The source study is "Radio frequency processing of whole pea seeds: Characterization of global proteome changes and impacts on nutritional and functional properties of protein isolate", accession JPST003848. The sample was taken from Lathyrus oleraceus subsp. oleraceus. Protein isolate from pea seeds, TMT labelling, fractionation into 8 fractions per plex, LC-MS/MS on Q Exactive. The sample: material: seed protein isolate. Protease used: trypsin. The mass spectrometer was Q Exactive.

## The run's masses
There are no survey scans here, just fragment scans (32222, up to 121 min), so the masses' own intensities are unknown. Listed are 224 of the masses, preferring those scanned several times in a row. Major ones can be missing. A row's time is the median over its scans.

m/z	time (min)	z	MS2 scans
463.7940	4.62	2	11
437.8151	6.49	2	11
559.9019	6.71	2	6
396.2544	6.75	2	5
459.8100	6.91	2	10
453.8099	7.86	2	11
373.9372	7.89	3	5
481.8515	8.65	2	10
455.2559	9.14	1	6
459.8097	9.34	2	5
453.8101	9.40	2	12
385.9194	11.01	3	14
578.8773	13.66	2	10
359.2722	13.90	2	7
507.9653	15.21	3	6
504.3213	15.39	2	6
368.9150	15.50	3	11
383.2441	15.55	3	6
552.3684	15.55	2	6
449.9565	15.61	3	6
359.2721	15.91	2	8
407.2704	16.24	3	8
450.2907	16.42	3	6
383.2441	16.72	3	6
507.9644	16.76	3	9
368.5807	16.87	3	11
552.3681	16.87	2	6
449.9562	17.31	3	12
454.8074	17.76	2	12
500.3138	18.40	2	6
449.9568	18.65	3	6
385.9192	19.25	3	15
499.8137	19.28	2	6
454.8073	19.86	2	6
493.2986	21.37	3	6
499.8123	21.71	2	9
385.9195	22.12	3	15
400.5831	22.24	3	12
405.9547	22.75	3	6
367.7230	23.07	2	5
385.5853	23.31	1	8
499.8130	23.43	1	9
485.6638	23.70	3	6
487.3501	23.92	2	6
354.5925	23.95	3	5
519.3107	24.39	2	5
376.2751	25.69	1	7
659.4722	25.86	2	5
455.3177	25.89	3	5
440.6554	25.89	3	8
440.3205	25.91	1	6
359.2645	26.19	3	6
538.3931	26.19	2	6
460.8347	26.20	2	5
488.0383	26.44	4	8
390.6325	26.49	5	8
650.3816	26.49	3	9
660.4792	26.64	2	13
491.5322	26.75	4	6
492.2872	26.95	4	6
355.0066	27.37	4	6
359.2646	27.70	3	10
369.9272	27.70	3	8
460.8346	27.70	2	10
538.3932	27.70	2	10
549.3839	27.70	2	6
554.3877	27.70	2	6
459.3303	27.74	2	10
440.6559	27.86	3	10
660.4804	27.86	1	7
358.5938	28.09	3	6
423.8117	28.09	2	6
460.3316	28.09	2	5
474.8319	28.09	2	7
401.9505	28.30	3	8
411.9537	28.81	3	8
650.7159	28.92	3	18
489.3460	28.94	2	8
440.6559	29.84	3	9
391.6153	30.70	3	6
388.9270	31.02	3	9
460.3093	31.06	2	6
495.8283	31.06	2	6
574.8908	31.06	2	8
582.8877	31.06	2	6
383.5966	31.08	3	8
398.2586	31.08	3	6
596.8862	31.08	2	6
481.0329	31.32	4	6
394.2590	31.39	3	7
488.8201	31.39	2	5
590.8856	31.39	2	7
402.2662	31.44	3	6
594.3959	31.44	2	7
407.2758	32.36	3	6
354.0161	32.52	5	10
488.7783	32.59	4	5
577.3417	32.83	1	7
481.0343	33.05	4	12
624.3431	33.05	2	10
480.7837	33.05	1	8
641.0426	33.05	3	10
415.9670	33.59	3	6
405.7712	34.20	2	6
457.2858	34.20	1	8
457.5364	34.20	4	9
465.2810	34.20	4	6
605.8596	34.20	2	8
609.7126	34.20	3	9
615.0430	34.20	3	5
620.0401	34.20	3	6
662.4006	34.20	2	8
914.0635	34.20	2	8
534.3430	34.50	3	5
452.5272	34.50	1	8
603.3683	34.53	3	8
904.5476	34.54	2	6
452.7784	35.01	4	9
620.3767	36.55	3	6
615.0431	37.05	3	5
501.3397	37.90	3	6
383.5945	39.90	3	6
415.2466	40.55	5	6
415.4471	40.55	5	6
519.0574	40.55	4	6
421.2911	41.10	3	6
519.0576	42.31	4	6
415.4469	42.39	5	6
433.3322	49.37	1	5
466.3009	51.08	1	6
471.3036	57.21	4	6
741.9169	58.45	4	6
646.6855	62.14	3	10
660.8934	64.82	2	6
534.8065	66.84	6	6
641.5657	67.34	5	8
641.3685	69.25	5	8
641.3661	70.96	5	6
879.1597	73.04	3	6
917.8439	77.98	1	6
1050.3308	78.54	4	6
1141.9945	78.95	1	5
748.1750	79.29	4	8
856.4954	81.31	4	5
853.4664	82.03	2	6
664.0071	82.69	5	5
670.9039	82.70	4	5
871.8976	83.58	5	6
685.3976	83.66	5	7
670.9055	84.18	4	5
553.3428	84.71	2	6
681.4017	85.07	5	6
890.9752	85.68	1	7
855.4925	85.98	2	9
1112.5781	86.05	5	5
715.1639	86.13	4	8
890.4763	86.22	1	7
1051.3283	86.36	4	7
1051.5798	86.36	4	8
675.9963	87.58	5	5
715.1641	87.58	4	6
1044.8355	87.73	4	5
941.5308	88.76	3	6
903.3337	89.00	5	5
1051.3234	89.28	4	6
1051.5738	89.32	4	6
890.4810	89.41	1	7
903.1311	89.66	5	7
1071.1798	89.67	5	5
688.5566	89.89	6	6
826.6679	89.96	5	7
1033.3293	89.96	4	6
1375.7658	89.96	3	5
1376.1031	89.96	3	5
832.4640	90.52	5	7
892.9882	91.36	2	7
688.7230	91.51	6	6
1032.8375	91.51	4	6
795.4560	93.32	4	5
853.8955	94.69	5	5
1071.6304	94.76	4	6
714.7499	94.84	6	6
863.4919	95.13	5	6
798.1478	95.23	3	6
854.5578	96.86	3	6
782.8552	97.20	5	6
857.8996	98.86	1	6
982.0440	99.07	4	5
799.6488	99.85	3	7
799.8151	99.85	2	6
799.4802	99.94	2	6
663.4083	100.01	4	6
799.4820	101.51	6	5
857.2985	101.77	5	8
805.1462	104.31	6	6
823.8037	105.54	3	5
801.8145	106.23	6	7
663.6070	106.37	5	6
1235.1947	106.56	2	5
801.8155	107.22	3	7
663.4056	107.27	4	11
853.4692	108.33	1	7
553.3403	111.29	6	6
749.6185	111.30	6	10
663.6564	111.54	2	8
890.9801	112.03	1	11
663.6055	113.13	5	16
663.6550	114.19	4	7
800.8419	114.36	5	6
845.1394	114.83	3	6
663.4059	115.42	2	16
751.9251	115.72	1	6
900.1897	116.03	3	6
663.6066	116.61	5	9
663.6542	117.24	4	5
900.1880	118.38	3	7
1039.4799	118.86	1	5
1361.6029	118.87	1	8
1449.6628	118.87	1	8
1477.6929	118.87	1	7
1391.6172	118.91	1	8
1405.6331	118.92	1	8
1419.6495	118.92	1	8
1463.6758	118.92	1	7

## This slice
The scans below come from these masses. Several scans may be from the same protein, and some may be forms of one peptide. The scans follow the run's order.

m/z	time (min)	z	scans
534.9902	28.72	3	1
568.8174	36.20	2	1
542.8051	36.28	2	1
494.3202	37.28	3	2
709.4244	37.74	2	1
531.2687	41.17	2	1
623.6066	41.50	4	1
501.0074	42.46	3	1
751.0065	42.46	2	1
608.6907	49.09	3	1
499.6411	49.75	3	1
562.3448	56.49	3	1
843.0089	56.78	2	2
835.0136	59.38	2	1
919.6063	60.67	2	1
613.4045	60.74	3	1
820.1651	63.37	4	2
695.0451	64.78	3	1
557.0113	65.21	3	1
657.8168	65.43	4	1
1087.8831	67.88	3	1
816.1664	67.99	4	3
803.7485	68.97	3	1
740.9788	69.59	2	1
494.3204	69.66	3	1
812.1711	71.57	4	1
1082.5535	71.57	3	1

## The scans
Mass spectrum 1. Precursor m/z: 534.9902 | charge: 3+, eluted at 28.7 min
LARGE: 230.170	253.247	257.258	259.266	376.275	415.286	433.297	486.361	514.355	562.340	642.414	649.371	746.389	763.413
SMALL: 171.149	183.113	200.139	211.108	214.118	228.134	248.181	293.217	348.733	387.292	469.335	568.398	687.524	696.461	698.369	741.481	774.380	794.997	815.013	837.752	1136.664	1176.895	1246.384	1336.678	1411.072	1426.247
Fragment matches:
ion	m/z
internal-VQ-CO	200.139
internal-VN	214.118
internal-VQ	228.134
tag ion	230.170
y1	376.275
a2	387.292
b2	415.286
y2	433.297
a3	486.361
b3	514.355
y3	562.340
b4	642.414
y4	649.371
b5	741.481
y5-NH3	746.389
y5	763.413
Plausible peptides:
1. GK[TMT6plex]VQVVNSEGK[TMT6plex] (99%)

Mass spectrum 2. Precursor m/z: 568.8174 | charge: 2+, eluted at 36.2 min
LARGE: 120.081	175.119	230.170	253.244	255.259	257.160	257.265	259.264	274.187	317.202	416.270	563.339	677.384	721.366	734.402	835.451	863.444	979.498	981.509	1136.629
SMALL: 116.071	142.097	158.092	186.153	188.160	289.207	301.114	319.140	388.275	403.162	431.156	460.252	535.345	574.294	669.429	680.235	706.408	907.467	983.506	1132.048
Fragment matches:
ion	m/z
immonium F	120.081
y1-NH3	158.092
y1	175.119
tag ion	230.170
y2-NH3	257.160
y2	274.187
a1	289.207
internal-NGE	301.114
b1	317.202
internal-FNG	319.140
a2	388.275
b2	416.270
y4	460.252
a3	535.345
b3	563.339
y5	574.294
b4	677.384
a5	706.408
y6	721.366
b5	734.402
a6	835.451
b6	863.444
parent	1136.629
Plausible peptides:
1. [TMT6plex]-SVFNGEVR (99%)

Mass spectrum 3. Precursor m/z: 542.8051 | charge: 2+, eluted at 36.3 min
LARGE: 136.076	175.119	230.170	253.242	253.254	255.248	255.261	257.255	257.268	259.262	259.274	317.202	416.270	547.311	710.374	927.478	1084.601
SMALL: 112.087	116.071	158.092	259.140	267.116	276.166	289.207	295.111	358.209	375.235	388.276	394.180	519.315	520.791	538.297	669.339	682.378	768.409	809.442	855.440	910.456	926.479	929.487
Fragment matches:
ion	m/z
immonium R-NH3	112.087
immonium Y	136.076
y1-NH3	158.092
y1	175.119
tag ion	230.170
y2-NH3	259.140
internal-MY-CO	267.116
y2	276.166
a1	289.207
internal-MY	295.111
b1	317.202
y3-NH3	358.209
y3	375.235
a2	388.276
internal-VMY	394.180
b2	416.270
a3	519.315
y4	538.297
b3	547.311
y5	669.339
a4	682.378
b4	710.374
y6	768.409
b5	809.442
parent	1084.601
Plausible peptides:
1. [TMT6plex]-SVMYVTR (99%)

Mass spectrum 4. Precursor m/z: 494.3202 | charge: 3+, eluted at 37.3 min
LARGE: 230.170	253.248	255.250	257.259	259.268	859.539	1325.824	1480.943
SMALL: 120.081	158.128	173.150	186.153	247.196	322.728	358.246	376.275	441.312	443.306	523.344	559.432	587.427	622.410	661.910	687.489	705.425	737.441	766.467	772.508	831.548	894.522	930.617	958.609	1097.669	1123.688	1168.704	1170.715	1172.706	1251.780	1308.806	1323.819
Fragment matches:
ion	m/z
immonium F	120.081
tag ion	230.170
b2++	322.728
b3++	358.246
y1	376.275
y2	523.344
a1	559.432
b1	587.427
y3	622.410
a3	687.489
y5	766.467
b4	772.508
a5	831.548
b5	859.539
y7	894.522
a6	930.617
b6	958.609
parent	1480.943
Plausible peptides:
1. [TMT6plex]-K[TMT6plex]GAGSVFK[TMT6plex] (99%)

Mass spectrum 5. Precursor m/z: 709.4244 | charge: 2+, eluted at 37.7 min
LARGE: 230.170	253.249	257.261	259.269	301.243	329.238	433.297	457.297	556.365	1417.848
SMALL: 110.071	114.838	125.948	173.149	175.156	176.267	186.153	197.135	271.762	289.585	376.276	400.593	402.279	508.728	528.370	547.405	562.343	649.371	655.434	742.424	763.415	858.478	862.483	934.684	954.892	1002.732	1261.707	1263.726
Against scan 1, the neutral mass is about 185.11 Da lighter. Shared peaks include that scan's y1, y2, y3, y4 and y5. Shifted by that mass: scan 1's b3 to 329.238 (b1 here), b4 to 457.297 (b2 here), b5 to 556.365 (b3 here).
Fragment matches:
ion	m/z
tag ion	230.170
a1	301.243
b1	329.238
y1	376.276
y2	433.297
b2	457.297
a3	528.370
b3	556.365
y3	562.343
y4	649.371
b4	655.434
y5	763.415
y6	862.483
parent	1417.848
Plausible peptides:
1. [TMT6plex]-VQVVNSEGK[TMT6plex] (99%)

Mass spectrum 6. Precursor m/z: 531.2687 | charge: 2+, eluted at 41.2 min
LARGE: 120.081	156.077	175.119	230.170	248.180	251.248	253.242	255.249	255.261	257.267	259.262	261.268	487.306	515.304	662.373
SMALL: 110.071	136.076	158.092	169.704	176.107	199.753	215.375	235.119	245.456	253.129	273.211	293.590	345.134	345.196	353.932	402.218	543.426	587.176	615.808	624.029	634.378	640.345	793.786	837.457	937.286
Fragment matches:
ion	m/z
immonium H	110.071
immonium F	120.081
y1	156.077
tag ion	230.170
y2-H2O	235.119
y2	253.129
b1	345.196
b2	402.218
a3	487.306
b3	515.304
a4	634.378
b4	662.373
Plausible peptides:
1. [TMT6plex]-DGIFM[Oxidation]PH (99%)

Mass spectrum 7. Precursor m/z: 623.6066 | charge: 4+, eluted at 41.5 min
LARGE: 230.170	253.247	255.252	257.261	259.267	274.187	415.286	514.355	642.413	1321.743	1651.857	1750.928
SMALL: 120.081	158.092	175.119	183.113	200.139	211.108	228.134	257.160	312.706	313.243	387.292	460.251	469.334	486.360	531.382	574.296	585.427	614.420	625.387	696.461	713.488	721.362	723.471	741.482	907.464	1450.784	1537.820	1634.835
Against scan 1, the neutral mass is about 888.45 Da heavier. Shared peaks include scan 1's b2, b3, b4 and b5. Moved by the same mass: scan 1's y2 to 1321.743 (y10 here), y3 to 1450.784 (y11 here), y4 to 1537.820 (y12 here), y5 to 1651.857 (y13 here).
Fragment matches:
ion	m/z
immonium F	120.081
y1-NH3	158.092
y1	175.119
internal-VQ-CO	200.139
internal-VQ	228.134
tag ion	230.170
y2-NH3	257.160
y2	274.187
b4-H2O++	312.706
a2	387.292
b2	415.286
y4	460.251
a3	486.360
b3	514.355
y5	574.296
a4	614.420
b4-NH3	625.387
b4	642.413
a5	713.488
y6	721.362
b5-H2O	723.471
b5	741.482
y8	907.464
y10	1321.743
y11	1450.784
y12	1537.820
y13-NH3	1634.835
y13	1651.857
y14	1750.928
Plausible peptides:
1. GK[TMT6plex]VQVVNSEGK[TMT6plex]SVFNGEVR (99%)

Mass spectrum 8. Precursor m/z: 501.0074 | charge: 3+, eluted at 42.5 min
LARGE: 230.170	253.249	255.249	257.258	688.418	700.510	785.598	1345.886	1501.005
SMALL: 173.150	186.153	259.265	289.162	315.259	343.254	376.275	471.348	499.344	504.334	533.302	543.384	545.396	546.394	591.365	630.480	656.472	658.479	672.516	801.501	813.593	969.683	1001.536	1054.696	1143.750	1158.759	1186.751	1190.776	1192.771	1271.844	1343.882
Fragment matches:
ion	m/z
tag ion	230.170
a1	315.259
b1	343.254
y1	376.275
b5++	499.344
y3	504.334
y4	591.365
a2	672.516
y5	688.418
b2	700.510
a3	785.598
y6	801.501
b3	813.593
b6	1054.696
y7	1158.759
parent	1501.005
Plausible peptides:
1. [TMT6plex]-IK[TMT6plex]LPSGAK[TMT6plex] (99%)

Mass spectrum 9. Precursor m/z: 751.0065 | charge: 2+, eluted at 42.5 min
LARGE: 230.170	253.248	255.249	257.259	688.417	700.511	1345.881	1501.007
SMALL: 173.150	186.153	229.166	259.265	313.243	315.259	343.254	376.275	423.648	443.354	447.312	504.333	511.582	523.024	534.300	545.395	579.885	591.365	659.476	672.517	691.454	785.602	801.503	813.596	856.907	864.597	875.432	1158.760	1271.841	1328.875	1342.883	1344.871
The same neutral mass as scan 8, in a different charge state and at about the same time. Recurring here: scan 8's b2, b3, y1, y3, y4, y5, y6 and y7.
Fragment matches:
ion	m/z
tag ion	230.170
a1	315.259
b1	343.254
y1	376.275
y2	447.312
y3	504.333
y7++	579.885
y4	591.365
a2	672.517
y5	688.417
b2	700.511
a3	785.602
y6	801.503
b3	813.596
y7	1158.760
parent	1501.007
Plausible peptides:
1. [TMT6plex]-IK[TMT6plex]LPSGAK[TMT6plex] (99%)

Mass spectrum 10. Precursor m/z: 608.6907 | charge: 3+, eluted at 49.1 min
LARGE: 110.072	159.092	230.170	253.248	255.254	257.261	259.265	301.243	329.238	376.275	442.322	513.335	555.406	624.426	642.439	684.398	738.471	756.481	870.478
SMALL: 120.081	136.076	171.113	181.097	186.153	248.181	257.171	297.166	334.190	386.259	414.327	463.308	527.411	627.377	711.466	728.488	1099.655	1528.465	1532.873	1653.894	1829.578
Fragment matches:
ion	m/z
immonium H	110.072
immonium W	159.092
tag ion	230.170
y2++	257.171
a1	301.243
b1	329.238
y4-NH3++	334.190
y1	376.275
a2	414.327
b2	442.322
y2	513.335
a3	527.411
b3	555.406
b4-H2O	624.426
y3	627.377
b4	642.439
y4	684.398
a5	728.488
b5-H2O	738.471
b5	756.481
y5	870.478
Plausible peptides:
1. [TMT6plex]-VLISNPTWGNHK[TMT6plex] (99%)

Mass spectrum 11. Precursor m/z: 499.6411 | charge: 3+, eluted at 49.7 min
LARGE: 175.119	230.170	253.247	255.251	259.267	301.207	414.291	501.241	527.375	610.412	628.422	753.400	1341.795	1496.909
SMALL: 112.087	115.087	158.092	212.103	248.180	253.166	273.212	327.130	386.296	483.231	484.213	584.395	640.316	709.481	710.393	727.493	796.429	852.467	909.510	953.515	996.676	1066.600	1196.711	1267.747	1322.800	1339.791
Fragment matches:
ion	m/z
immonium R-NH3	112.087
y1-NH3	158.092
y1	175.119
tag ion	230.170
a1	273.212
b1	301.207
a2	386.296
b2	414.291
b3	527.375
y9-NH3	953.515
y10-NH3	1066.600
y11	1196.711
b11	1322.800
parent	1496.909
Plausible peptides:
1. [TMT6plex]-ALLVGAGHRFAR (50%)

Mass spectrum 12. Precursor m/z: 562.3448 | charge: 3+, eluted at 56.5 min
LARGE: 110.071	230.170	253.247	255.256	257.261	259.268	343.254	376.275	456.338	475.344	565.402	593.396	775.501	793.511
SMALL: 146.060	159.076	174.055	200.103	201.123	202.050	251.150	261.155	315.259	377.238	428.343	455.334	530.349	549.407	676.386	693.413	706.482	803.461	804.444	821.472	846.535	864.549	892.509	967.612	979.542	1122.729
Fragment matches:
ion	m/z
immonium H	110.071
internal-SA	159.076
internal-AQ	200.103
internal-LS	201.123
tag ion	230.170
internal-LH	251.150
a1	315.259
b1	343.254
y1	376.275
a2	428.343
b2	456.338
y2	475.344
a3	565.402
b3	593.396
y3-NH3	676.386
y3	693.413
b4	706.482
b5-H2O	775.501
b5	793.511
y4-H2O	803.461
y4-NH3	804.444
y4	821.472
b6-H2O	846.535
b6	864.549
y5	892.509
y6	979.542
Plausible peptides:
1. [TMT6plex]-LLHLSAQW[Dioxidation]VK[TMT6plex] (90%)

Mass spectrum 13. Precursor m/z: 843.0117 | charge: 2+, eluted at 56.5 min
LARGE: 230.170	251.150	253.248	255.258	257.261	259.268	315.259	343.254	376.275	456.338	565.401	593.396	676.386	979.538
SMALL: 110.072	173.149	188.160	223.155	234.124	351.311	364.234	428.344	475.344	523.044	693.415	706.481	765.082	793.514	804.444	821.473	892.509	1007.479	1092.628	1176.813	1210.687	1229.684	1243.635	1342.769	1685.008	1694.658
The same neutral mass as scan 12, at another charge and at about the same time. Shared peaks include that scan's b4, b5, y1, y2, y3, y4, y5 and y6.
Fragment matches:
ion	m/z
immonium H	110.072
internal-LH-CO	223.155
tag ion	230.170
internal-LH	251.150
a1	315.259
b1	343.254
internal-LHL	364.234
y1	376.275
a2	428.344
b2	456.338
y2	475.344
a3	565.401
b3	593.396
y3-NH3	676.386
y3	693.415
b4	706.481
b5	793.514
y4-NH3	804.444
y4	821.473
y5	892.509
y6	979.538
y7	1092.628
b8	1210.687
y8	1229.684
y9	1342.769
parent	1685.008
Plausible peptides:
1. [TMT6plex]-LLHLSAQW[Dioxidation]VK[TMT6plex] (90%)

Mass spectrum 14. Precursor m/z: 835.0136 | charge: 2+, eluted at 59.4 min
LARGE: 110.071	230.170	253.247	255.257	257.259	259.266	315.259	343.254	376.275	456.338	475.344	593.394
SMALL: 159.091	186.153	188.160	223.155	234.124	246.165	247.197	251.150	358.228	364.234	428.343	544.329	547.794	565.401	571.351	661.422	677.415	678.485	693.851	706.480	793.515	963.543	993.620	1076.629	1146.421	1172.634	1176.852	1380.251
Relative to scan 13, this peptide measures about 16.00 Da lighter. Recurring here: that scan's b1, b2, b3, b4, b5, y1 and y2. Shifted by that mass: that scan's y3 to 677.415, y6 to 963.543, y7 to 1076.629.
Fragment matches:
ion	m/z
immonium H	110.071
immonium W	159.091
tag ion	230.170
a1	315.259
b1	343.254
internal-LHL	364.234
y1	376.275
a2	428.343
b2	456.338
y2	475.344
a3	565.401
b3	593.394
y3	677.415
a4	678.485
b4	706.480
b5	793.515
y6	963.543
y7	1076.629
Plausible peptides:
1. [TMT6plex]-LLHLSAQW[Oxidation]VK[TMT6plex] (70%)

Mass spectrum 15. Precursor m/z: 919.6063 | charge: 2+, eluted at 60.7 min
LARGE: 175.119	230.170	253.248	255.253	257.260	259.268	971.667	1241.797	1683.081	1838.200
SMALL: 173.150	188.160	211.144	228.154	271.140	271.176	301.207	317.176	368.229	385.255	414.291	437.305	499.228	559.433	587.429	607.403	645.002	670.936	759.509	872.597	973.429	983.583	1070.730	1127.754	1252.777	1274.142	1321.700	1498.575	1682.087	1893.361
Fragment matches:
ion	m/z
y1	175.119
tag ion	230.170
internal-VGN	271.140
y2-NH3	271.176
y3-NH3	368.229
y3	385.255
a1	559.433
b1	587.429
b9++	670.936
b3	759.509
b4	872.597
b5	971.667
b6	1070.730
b7	1127.754
b8	1241.797
parent	1838.200
Plausible peptides:
1. [TMT6plex]-K[TMT6plex]ATLVVGNVLPLR (99%)

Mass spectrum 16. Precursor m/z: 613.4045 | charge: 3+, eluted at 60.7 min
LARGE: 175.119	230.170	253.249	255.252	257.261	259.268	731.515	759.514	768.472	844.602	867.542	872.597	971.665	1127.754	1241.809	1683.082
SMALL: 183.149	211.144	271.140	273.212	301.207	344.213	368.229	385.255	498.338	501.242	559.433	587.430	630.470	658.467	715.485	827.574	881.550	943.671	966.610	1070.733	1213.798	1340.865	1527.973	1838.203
The same neutral mass as scan 15, at another charge and at about the same time. Shared peaks include that scan's b3, b4, b5, b6, b7, b8, y1 and y3.
Fragment matches:
ion	m/z
y1	175.119
internal-LP-CO	183.149
internal-LP	211.144
tag ion	230.170
internal-VGN	271.140
y3-NH3	368.229
y3	385.255
y4	498.338
a1	559.433
b1	587.430
a2	630.470
b2	658.467
a3	731.515
b3	759.514
y7	768.472
a4	844.602
y8	867.542
b4	872.597
a5	943.671
y9	966.610
b5	971.665
b6	1070.733
b7	1127.754
a8	1213.798
b8	1241.809
b9	1340.865
parent	1838.203
Plausible peptides:
1. [TMT6plex]-K[TMT6plex]ATLVVGNVLPLR (99%)

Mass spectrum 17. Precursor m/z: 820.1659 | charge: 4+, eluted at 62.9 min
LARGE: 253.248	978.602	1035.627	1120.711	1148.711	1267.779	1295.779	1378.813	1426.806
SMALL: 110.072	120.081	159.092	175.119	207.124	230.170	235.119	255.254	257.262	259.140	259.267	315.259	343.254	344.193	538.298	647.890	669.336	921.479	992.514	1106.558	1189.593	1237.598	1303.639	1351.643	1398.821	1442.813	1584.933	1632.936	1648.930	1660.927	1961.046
Fragment matches:
ion	m/z
immonium H	110.072
immonium F	120.081
immonium W	159.092
y1	175.119
internal-PH-CO	207.124
tag ion	230.170
internal-PH	235.119
y2-NH3	259.140
a1	315.259
b1	343.254
y4	538.298
y8-CH4SO	921.479
b4	978.602
y9-CH4SO	992.514
b5	1035.627
y10-CH4SO	1106.558
a6	1120.711
b6	1148.711
a7	1267.779
b7	1295.779
a8	1398.821
b8	1426.806
a10	1632.936
b10	1660.927
b12	1961.046
Plausible peptides:
1. [TMT6plex]-LYK[TMT6plex]DGIFMPHWNM[Oxidation]NANSVM[Oxidation]YVTR (45%)
2. [TMT6plex]-LYK[TMT6plex]DGIFM[Oxidation]PHWNM[Oxidation]NANSVMYVTR (40%)

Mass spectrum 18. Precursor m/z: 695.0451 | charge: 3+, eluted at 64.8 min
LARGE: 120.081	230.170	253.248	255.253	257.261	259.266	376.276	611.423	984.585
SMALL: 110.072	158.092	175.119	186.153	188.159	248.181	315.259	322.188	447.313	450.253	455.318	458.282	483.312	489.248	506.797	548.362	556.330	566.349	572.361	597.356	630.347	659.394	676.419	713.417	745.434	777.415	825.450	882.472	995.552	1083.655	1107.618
Fragment matches:
ion	m/z
immonium F	120.081
tag ion	230.170
a1	315.259
y1	376.276
y2	447.313
b6++	450.253
b2	458.282
b7++	506.797
y3	548.362
b8++	556.330
b3-NH3	597.356
y4-NH3	659.394
y4	676.419
b5-NH3	825.450
b6-NH3	882.472
b7-NH3	995.552
Plausible peptides:
1. [+229.1629]-IDRPMGIVC[+45.9877]FQTAK[+229.1629] (90%)

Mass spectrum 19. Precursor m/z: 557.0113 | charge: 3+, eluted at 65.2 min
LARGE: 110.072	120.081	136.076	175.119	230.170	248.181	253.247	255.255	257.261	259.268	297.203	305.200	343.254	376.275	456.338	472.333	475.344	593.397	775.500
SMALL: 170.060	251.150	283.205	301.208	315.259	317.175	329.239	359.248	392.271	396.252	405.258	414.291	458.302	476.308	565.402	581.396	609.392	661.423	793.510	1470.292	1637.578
Against scan 13, this peptide measures about 16.00 Da lighter. Shared peaks include scan 13's b1, b2, y1 and y2.
Fragment matches:
ion	m/z
immonium H	110.072
tag ion	230.170
b3++	305.200
a1	315.259
b1	343.254
y1-NH3	359.248
y1	376.275
b5-H2O++	396.252
b5++	405.258
b2	456.338
y2	475.344
a3	581.396
b3	609.392
y3	661.423
Plausible peptides:
1. [TMT6plex]-LLH[Oxidation]LSAQWVK[TMT6plex] (50%)

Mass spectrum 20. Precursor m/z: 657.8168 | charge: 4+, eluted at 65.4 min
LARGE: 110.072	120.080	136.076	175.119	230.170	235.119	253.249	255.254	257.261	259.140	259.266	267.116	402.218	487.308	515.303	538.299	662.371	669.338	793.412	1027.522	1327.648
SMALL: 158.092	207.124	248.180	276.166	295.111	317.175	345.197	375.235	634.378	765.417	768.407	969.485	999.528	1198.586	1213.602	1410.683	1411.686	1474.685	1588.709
Against scan 6, the neutral mass is about 1566.72 Da heavier. The peaks in common include scan 6's b1, b2, b3 and b4.
Fragment matches:
ion	m/z
immonium H	110.072
immonium F	120.080
immonium Y	136.076
y1-NH3	158.092
y1	175.119
internal-PH-CO	207.124
tag ion	230.170
internal-PH	235.119
y2-NH3	259.140
internal-MY-CO	267.116
y2	276.166
internal-MY	295.111
b1	345.197
y3	375.235
b2	402.218
a3	487.308
b3	515.303
y4	538.299
a4	634.378
b4	662.371
y5	669.338
a5	765.417
y6	768.407
b5	793.412
y8	969.485
a7	999.528
b7	1027.522
b8	1213.602
b9	1327.648
b10-CH4SO	1410.683
b10-CH4SO isotope	1411.686
b10	1474.685
b11	1588.709
Plausible peptides:
1. [TMT6plex]-DGIFMPHWNM[Oxidation]NANSVMYVTR (99%)

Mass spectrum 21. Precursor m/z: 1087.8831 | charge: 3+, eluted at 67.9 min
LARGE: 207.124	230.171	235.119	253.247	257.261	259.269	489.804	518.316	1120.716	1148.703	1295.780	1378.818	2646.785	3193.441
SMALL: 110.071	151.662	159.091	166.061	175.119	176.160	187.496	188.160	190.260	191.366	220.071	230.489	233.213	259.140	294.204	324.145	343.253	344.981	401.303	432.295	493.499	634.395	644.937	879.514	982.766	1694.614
Fragment matches:
ion	m/z
immonium H	110.071
immonium W	159.091
y1	175.119
tag ion	230.171
y2-NH3	259.140
b1	343.253
b3++	432.295
b4++	489.804
b5++	518.316
a6	1120.716
b6	1148.703
b7	1295.780
Plausible peptides:
1. [TMT6plex]-LYK[TMT6plex]DGIFMPHWNM[Oxidation]NANSVMYVTR (45%)
2. [TMT6plex]-LYK[TMT6plex]DGIFM[Oxidation]PHWNMNANSVMYVTR (20%)
3. [TMT6plex]-LYK[TMT6plex]DGIFMPHWNMNANSVM[Oxidation]YVTR (20%)

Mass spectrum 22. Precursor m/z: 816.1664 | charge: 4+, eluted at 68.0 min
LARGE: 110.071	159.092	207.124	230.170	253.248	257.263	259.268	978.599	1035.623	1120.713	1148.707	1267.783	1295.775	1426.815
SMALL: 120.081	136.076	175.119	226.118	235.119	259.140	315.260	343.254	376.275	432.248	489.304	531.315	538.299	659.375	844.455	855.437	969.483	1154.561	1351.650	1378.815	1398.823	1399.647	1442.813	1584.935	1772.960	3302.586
Against scan 20, the neutral mass is about 633.40 Da heavier. The peaks in common include scan 20's y1, y4 and y8. Shifted by that mass: scan 20's b1 to 978.599 (b4 here), b2 to 1035.623 (b5 here), b3 to 1148.707 (b6 here), b4 to 1295.775 (b7 here).
Fragment matches:
ion	m/z
immonium H	110.071
immonium F	120.081
immonium Y	136.076
immonium W	159.092
y1	175.119
internal-PH-CO	207.124
tag ion	230.170
internal-PH	235.119
y2-NH3	259.140
a1	315.260
b1	343.254
y4	538.299
y7	855.437
y8	969.483
b4	978.599
b5	1035.623
a6	1120.713
b6	1148.707
y10	1154.561
a7	1267.783
b7	1295.775
b8-CH4SO	1378.815
y12	1399.647
b8	1442.813
Plausible peptides:
1. [TMT6plex]-LYK[TMT6plex]DGIFM[Oxidation]PHWNMNANSVMYVTR (80%)
2. [TMT6plex]-LYK[TMT6plex]DGIFMPHWNM[Oxidation]NANSVMYVTR (15%)

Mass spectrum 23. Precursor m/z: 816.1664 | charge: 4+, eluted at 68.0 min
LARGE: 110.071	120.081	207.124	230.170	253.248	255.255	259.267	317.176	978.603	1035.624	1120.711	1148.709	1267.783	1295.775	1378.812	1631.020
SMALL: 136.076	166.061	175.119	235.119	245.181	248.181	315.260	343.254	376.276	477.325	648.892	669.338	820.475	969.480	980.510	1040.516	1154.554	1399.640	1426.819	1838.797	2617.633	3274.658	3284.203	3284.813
Compared with scan 20, the neutral mass is about 633.40 Da heavier. Shared peaks include that scan's y1, y5 and y8. Moved by the same mass: scan 20's b1 to 978.603 (b4 here), b2 to 1035.624 (b5 here), b3 to 1148.709 (b6 here), b4 to 1295.775 (b7 here), b5 to 1426.819 (b8 here).
Fragment matches:
ion	m/z
immonium H	110.071
immonium F	120.081
immonium Y	136.076
y1	175.119
internal-PH-CO	207.124
tag ion	230.170
internal-PH	235.119
a1	315.260
b1	343.254
y5	669.338
y8	969.480
b4	978.603
b5	1035.624
y9	1040.516
a6	1120.711
b6	1148.709
y10	1154.554
a7	1267.783
b7	1295.775
b8	1426.819
Plausible peptides:
1. [TMT6plex]-LYK[TMT6plex]DGIFMPHWNM[Oxidation]NANSVMYVTR (50%)
2. [TMT6plex]-LYK[TMT6plex]DGIFM[Oxidation]PHWNMNANSVMYVTR (40%)

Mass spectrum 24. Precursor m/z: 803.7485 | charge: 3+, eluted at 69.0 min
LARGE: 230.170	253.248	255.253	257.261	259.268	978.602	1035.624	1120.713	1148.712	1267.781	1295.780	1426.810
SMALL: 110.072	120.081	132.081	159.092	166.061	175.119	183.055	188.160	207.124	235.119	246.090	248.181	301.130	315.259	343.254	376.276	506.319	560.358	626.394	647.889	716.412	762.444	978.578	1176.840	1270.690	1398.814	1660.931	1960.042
Fragment matches:
ion	m/z
immonium H	110.072
immonium F	120.081
immonium W	159.092
internal-PH-CO	207.124
tag ion	230.170
internal-PH	235.119
internal-NM	246.090
internal-WN	301.130
a1	315.259
b1	343.254
b2	506.319
b9++	762.444
b4	978.602
b5	1035.624
a6	1120.713
b6	1148.712
a7	1267.781
b7	1295.780
b8	1426.810
b10	1660.931
Plausible peptides:
1. [TMT6plex]-LYK[TMT6plex]DGIFMPHWNMNAN (99%)

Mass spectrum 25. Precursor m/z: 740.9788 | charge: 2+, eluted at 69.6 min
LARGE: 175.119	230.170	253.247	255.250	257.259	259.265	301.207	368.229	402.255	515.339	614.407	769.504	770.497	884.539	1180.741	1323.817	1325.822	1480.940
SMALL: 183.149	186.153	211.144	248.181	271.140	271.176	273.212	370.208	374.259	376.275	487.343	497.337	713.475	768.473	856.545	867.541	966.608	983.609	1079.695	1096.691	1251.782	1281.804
Relative to scan 16, this peptide measures about 357.25 Da lighter. Shared peaks include that scan's y1, y7, y8 and y9. Moved by the same mass: that scan's b3 to 402.255 (b2 here), b4 to 515.339 (b3 here), b5 to 614.407 (b4 here), b6 to 713.475 (b5 here), b7 to 770.497 (b6 here).
Fragment matches:
ion	m/z
y1	175.119
internal-LP-CO	183.149
internal-LP	211.144
tag ion	230.170
internal-VGN	271.140
y2-NH3	271.176
a1	273.212
b1	301.207
y3-NH3	368.229
internal-VVGN	370.208
a2	374.259
b2	402.255
a3	487.343
b3	515.339
b4	614.407
b5	713.475
y7	768.473
b6	770.497
a7	856.545
y8	867.541
b7	884.539
y9	966.608
b8	983.609
y10	1079.695
b9	1096.691
y11	1180.741
parent	1480.940
Plausible peptides:
1. [TMT6plex]-ATLVVGNVLPLR (99%)

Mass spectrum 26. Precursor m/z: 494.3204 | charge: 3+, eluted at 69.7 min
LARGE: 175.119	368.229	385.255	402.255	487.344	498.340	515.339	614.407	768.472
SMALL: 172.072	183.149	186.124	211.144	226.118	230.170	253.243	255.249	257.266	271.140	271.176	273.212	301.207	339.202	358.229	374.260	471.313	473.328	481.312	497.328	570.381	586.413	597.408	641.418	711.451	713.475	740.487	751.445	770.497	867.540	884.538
The same neutral mass as scan 25, in a different charge state and at about the same time. The peaks in common include scan 25's b3, b4, b5, b6, b7, y1, y7 and y8.
Fragment matches:
ion	m/z
internal-GN	172.072
y1	175.119
internal-LP-CO	183.149
internal-LP	211.144
tag ion	230.170
internal-VGN	271.140
y2-NH3	271.176
a1	273.212
b1	301.207
y3-NH3	368.229
a2	374.260
y3	385.255
b2	402.255
y4-NH3	481.312
a3	487.344
b3-H2O	497.328
y4	498.340
b3	515.339
a4	586.413
y5	597.408
b4	614.407
y6	711.451
b5	713.475
y7-NH3	751.445
y7	768.472
b6	770.497
y8	867.540
b7	884.538
Plausible peptides:
1. [TMT6plex]-ATLVVGNVLPLR (99%)

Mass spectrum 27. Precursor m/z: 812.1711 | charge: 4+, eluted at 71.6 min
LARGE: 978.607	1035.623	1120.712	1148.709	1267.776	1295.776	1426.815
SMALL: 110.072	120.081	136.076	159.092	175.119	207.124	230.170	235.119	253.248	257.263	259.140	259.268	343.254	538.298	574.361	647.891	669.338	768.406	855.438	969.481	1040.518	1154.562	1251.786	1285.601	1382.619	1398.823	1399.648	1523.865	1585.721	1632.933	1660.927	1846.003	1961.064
Against scan 24, the neutral mass is about 836.43 Da heavier. Recurring here: scan 24's b1, b4, b5, b6, b7, b8 and b10.
Fragment matches:
ion	m/z
immonium H	110.072
immonium F	120.081
immonium Y	136.076
immonium W	159.092
y1	175.119
internal-PH-CO	207.124
tag ion	230.170
internal-PH	235.119
y2-NH3	259.140
b1	343.254
y4	538.298
y5	669.338
y6	768.406
y7	855.438
y8	969.481
b4	978.607
b5	1035.623
y9	1040.518
a6	1120.712
b6	1148.709
y10	1154.562
a7	1267.776
y11	1285.601
b7	1295.776
y12-NH3	1382.619
a8	1398.823
y12	1399.648
b8	1426.815
b9	1523.865
y13	1585.721
a10	1632.933
b10	1660.927
b12	1961.064
Plausible peptides:
1. [TMT6plex]-LYK[TMT6plex]DGIFMPHWNMNANSVMYVTR (99%)

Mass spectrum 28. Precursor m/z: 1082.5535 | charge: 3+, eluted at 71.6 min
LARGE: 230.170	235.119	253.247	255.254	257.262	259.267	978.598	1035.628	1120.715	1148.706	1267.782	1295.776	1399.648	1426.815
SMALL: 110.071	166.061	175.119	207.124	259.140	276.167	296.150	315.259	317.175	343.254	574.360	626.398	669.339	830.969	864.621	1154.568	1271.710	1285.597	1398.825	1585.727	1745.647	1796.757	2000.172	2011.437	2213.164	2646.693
The same neutral mass as scan 27, at another charge and at about the same time. Shared peaks include scan 27's b7, b8, y1, y5, y10, y11, y12 and y13.
Fragment matches:
ion	m/z
immonium H	110.071
y1	175.119
internal-PH-CO	207.124
tag ion	230.170
internal-PH	235.119
y2-NH3	259.140
y2	276.167
a1	315.259
b1	343.254
y5	669.339
b10++	830.969
b4	978.598
b5	1035.628
a6	1120.715
b6	1148.706
y10	1154.568
a7	1267.782
y11	1285.597
b7	1295.776
a8	1398.825
y12	1399.648
b8	1426.815
y13	1585.727
Plausible peptides:
1. [TMT6plex]-LYK[TMT6plex]DGIFMPHWNMNANSVMYVTR (99%)

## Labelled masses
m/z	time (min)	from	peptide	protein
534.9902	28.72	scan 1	GK[TMT6plex]VQVVNSEGK[TMT6plex]	Cupin type-1 domain-containing protein (A0A9D4XTC5)
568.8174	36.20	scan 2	[TMT6plex]-SVFNGEVR	Cupin type-1 domain-containing protein (A0A9D4XTC5)
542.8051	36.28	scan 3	[TMT6plex]-SVMYVTR	Cupin type-1 domain-containing protein (A0A9D4XTC5)
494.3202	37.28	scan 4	[TMT6plex]-K[TMT6plex]GAGSVFK[TMT6plex]	60S ribosomal protein L8-3 (A0A9D4XWB9)
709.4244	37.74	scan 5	[TMT6plex]-VQVVNSEGK[TMT6plex]	Cupin type-1 domain-containing protein (A0A9D4XTC5)
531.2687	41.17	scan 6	[TMT6plex]-DGIFM[Oxidation]PH	Cupin type-1 domain-containing protein (A0A9D4XTC5)
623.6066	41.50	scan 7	GK[TMT6plex]VQVVNSEGK[TMT6plex]SVFNGEVR	Cupin type-1 domain-containing protein (A0A9D4XTC5)
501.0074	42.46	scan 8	[TMT6plex]-IK[TMT6plex]LPSGAK[TMT6plex]	60S ribosomal protein L8-3 (A0A9D4XWB9)
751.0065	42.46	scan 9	[TMT6plex]-IK[TMT6plex]LPSGAK[TMT6plex]	60S ribosomal protein L8-3 (A0A9D4XWB9)
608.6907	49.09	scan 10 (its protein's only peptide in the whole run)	[TMT6plex]-VLISNPTWGNHK[TMT6plex]	Aspartate aminotransferase (A0A9D4W2A0) (rests on one peptide)
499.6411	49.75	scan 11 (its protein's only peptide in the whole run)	[TMT6plex]-ALLVGAGHRFAR (uncertain)	START domain-containing protein (A0A9D5BDQ7), if the peptide is right (rests on one peptide)
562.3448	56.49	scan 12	[TMT6plex]-LLHLSAQW[Dioxidation]VK[TMT6plex]	Cupin type-1 domain-containing protein (A0A9D4XTC5)
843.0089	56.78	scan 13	[TMT6plex]-LLHLSAQW[Dioxidation]VK[TMT6plex]	Cupin type-1 domain-containing protein (A0A9D4XTC5)
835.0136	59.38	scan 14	[TMT6plex]-LLHLSAQW[Oxidation]VK[TMT6plex] (uncertain)	Cupin type-1 domain-containing protein (A0A9D4XTC5), if the peptide is right
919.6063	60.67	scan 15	[TMT6plex]-K[TMT6plex]ATLVVGNVLPLR	60S ribosomal protein L8-3 (A0A9D4XWB9)
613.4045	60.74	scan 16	[TMT6plex]-K[TMT6plex]ATLVVGNVLPLR	60S ribosomal protein L8-3 (A0A9D4XWB9)
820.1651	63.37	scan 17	[TMT6plex]-LYK[TMT6plex]DGIFMPHWNM[Oxidation]NANSVM[Oxidation]YVTR (site uncertain)	Cupin type-1 domain-containing protein (A0A9D4XTC5)
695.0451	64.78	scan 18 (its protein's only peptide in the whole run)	[+229.1629]-IDRPMGIVC[+45.9877]FQTAK[+229.1629]	26S proteasome non-ATPase regulatory subunit 12 A, variant 2 (A0A9D4ZVW5) (rests on one peptide)
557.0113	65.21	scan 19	[TMT6plex]-LLH[Oxidation]LSAQWVK[TMT6plex] (uncertain)	Cupin type-1 domain-containing protein (A0A9D4XTC5), if the peptide is right
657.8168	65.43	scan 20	[TMT6plex]-DGIFMPHWNM[Oxidation]NANSVMYVTR	Cupin type-1 domain-containing protein (A0A9D4XTC5)
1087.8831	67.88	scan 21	[TMT6plex]-LYK[TMT6plex]DGIFMPHWNM[Oxidation]NANSVMYVTR (site uncertain)	Cupin type-1 domain-containing protein (A0A9D4XTC5)
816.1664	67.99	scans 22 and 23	[TMT6plex]-LYK[TMT6plex]DGIFM[Oxidation]PHWNMNANSVMYVTR (site uncertain)	Cupin type-1 domain-containing protein (A0A9D4XTC5)
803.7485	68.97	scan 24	[TMT6plex]-LYK[TMT6plex]DGIFMPHWNMNAN	Cupin type-1 domain-containing protein (A0A9D4XTC5)
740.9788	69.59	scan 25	[TMT6plex]-ATLVVGNVLPLR	60S ribosomal protein L8-3 (A0A9D4XWB9)
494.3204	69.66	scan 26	[TMT6plex]-ATLVVGNVLPLR	60S ribosomal protein L8-3 (A0A9D4XWB9)
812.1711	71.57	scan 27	[TMT6plex]-LYK[TMT6plex]DGIFMPHWNMNANSVMYVTR	Cupin type-1 domain-containing protein (A0A9D4XTC5)
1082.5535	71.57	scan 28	[TMT6plex]-LYK[TMT6plex]DGIFMPHWNMNANSVMYVTR	Cupin type-1 domain-containing protein (A0A9D4XTC5)

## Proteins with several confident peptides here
- Scans 1, 2, 3, 5, 6, 7, 12, 13, 17, 20, 21, 22, 23, 24, 27 and 28: 10 peptides of Cupin type-1 domain-containing protein (KIW84_032049, A0A9D4XTC5). These scans cover residues 422-454 and 457-475 of its 566 residues. Scans 14 and 19 may belong here too.
- Scans 4, 8, 9, 15, 16, 25 and 26: 4 peptides of 60S ribosomal protein L8-3 (KIW84_033644, A0A9D4XWB9). These scans cover residues 10-17, 93-105 and 148-155 of its 259 residues.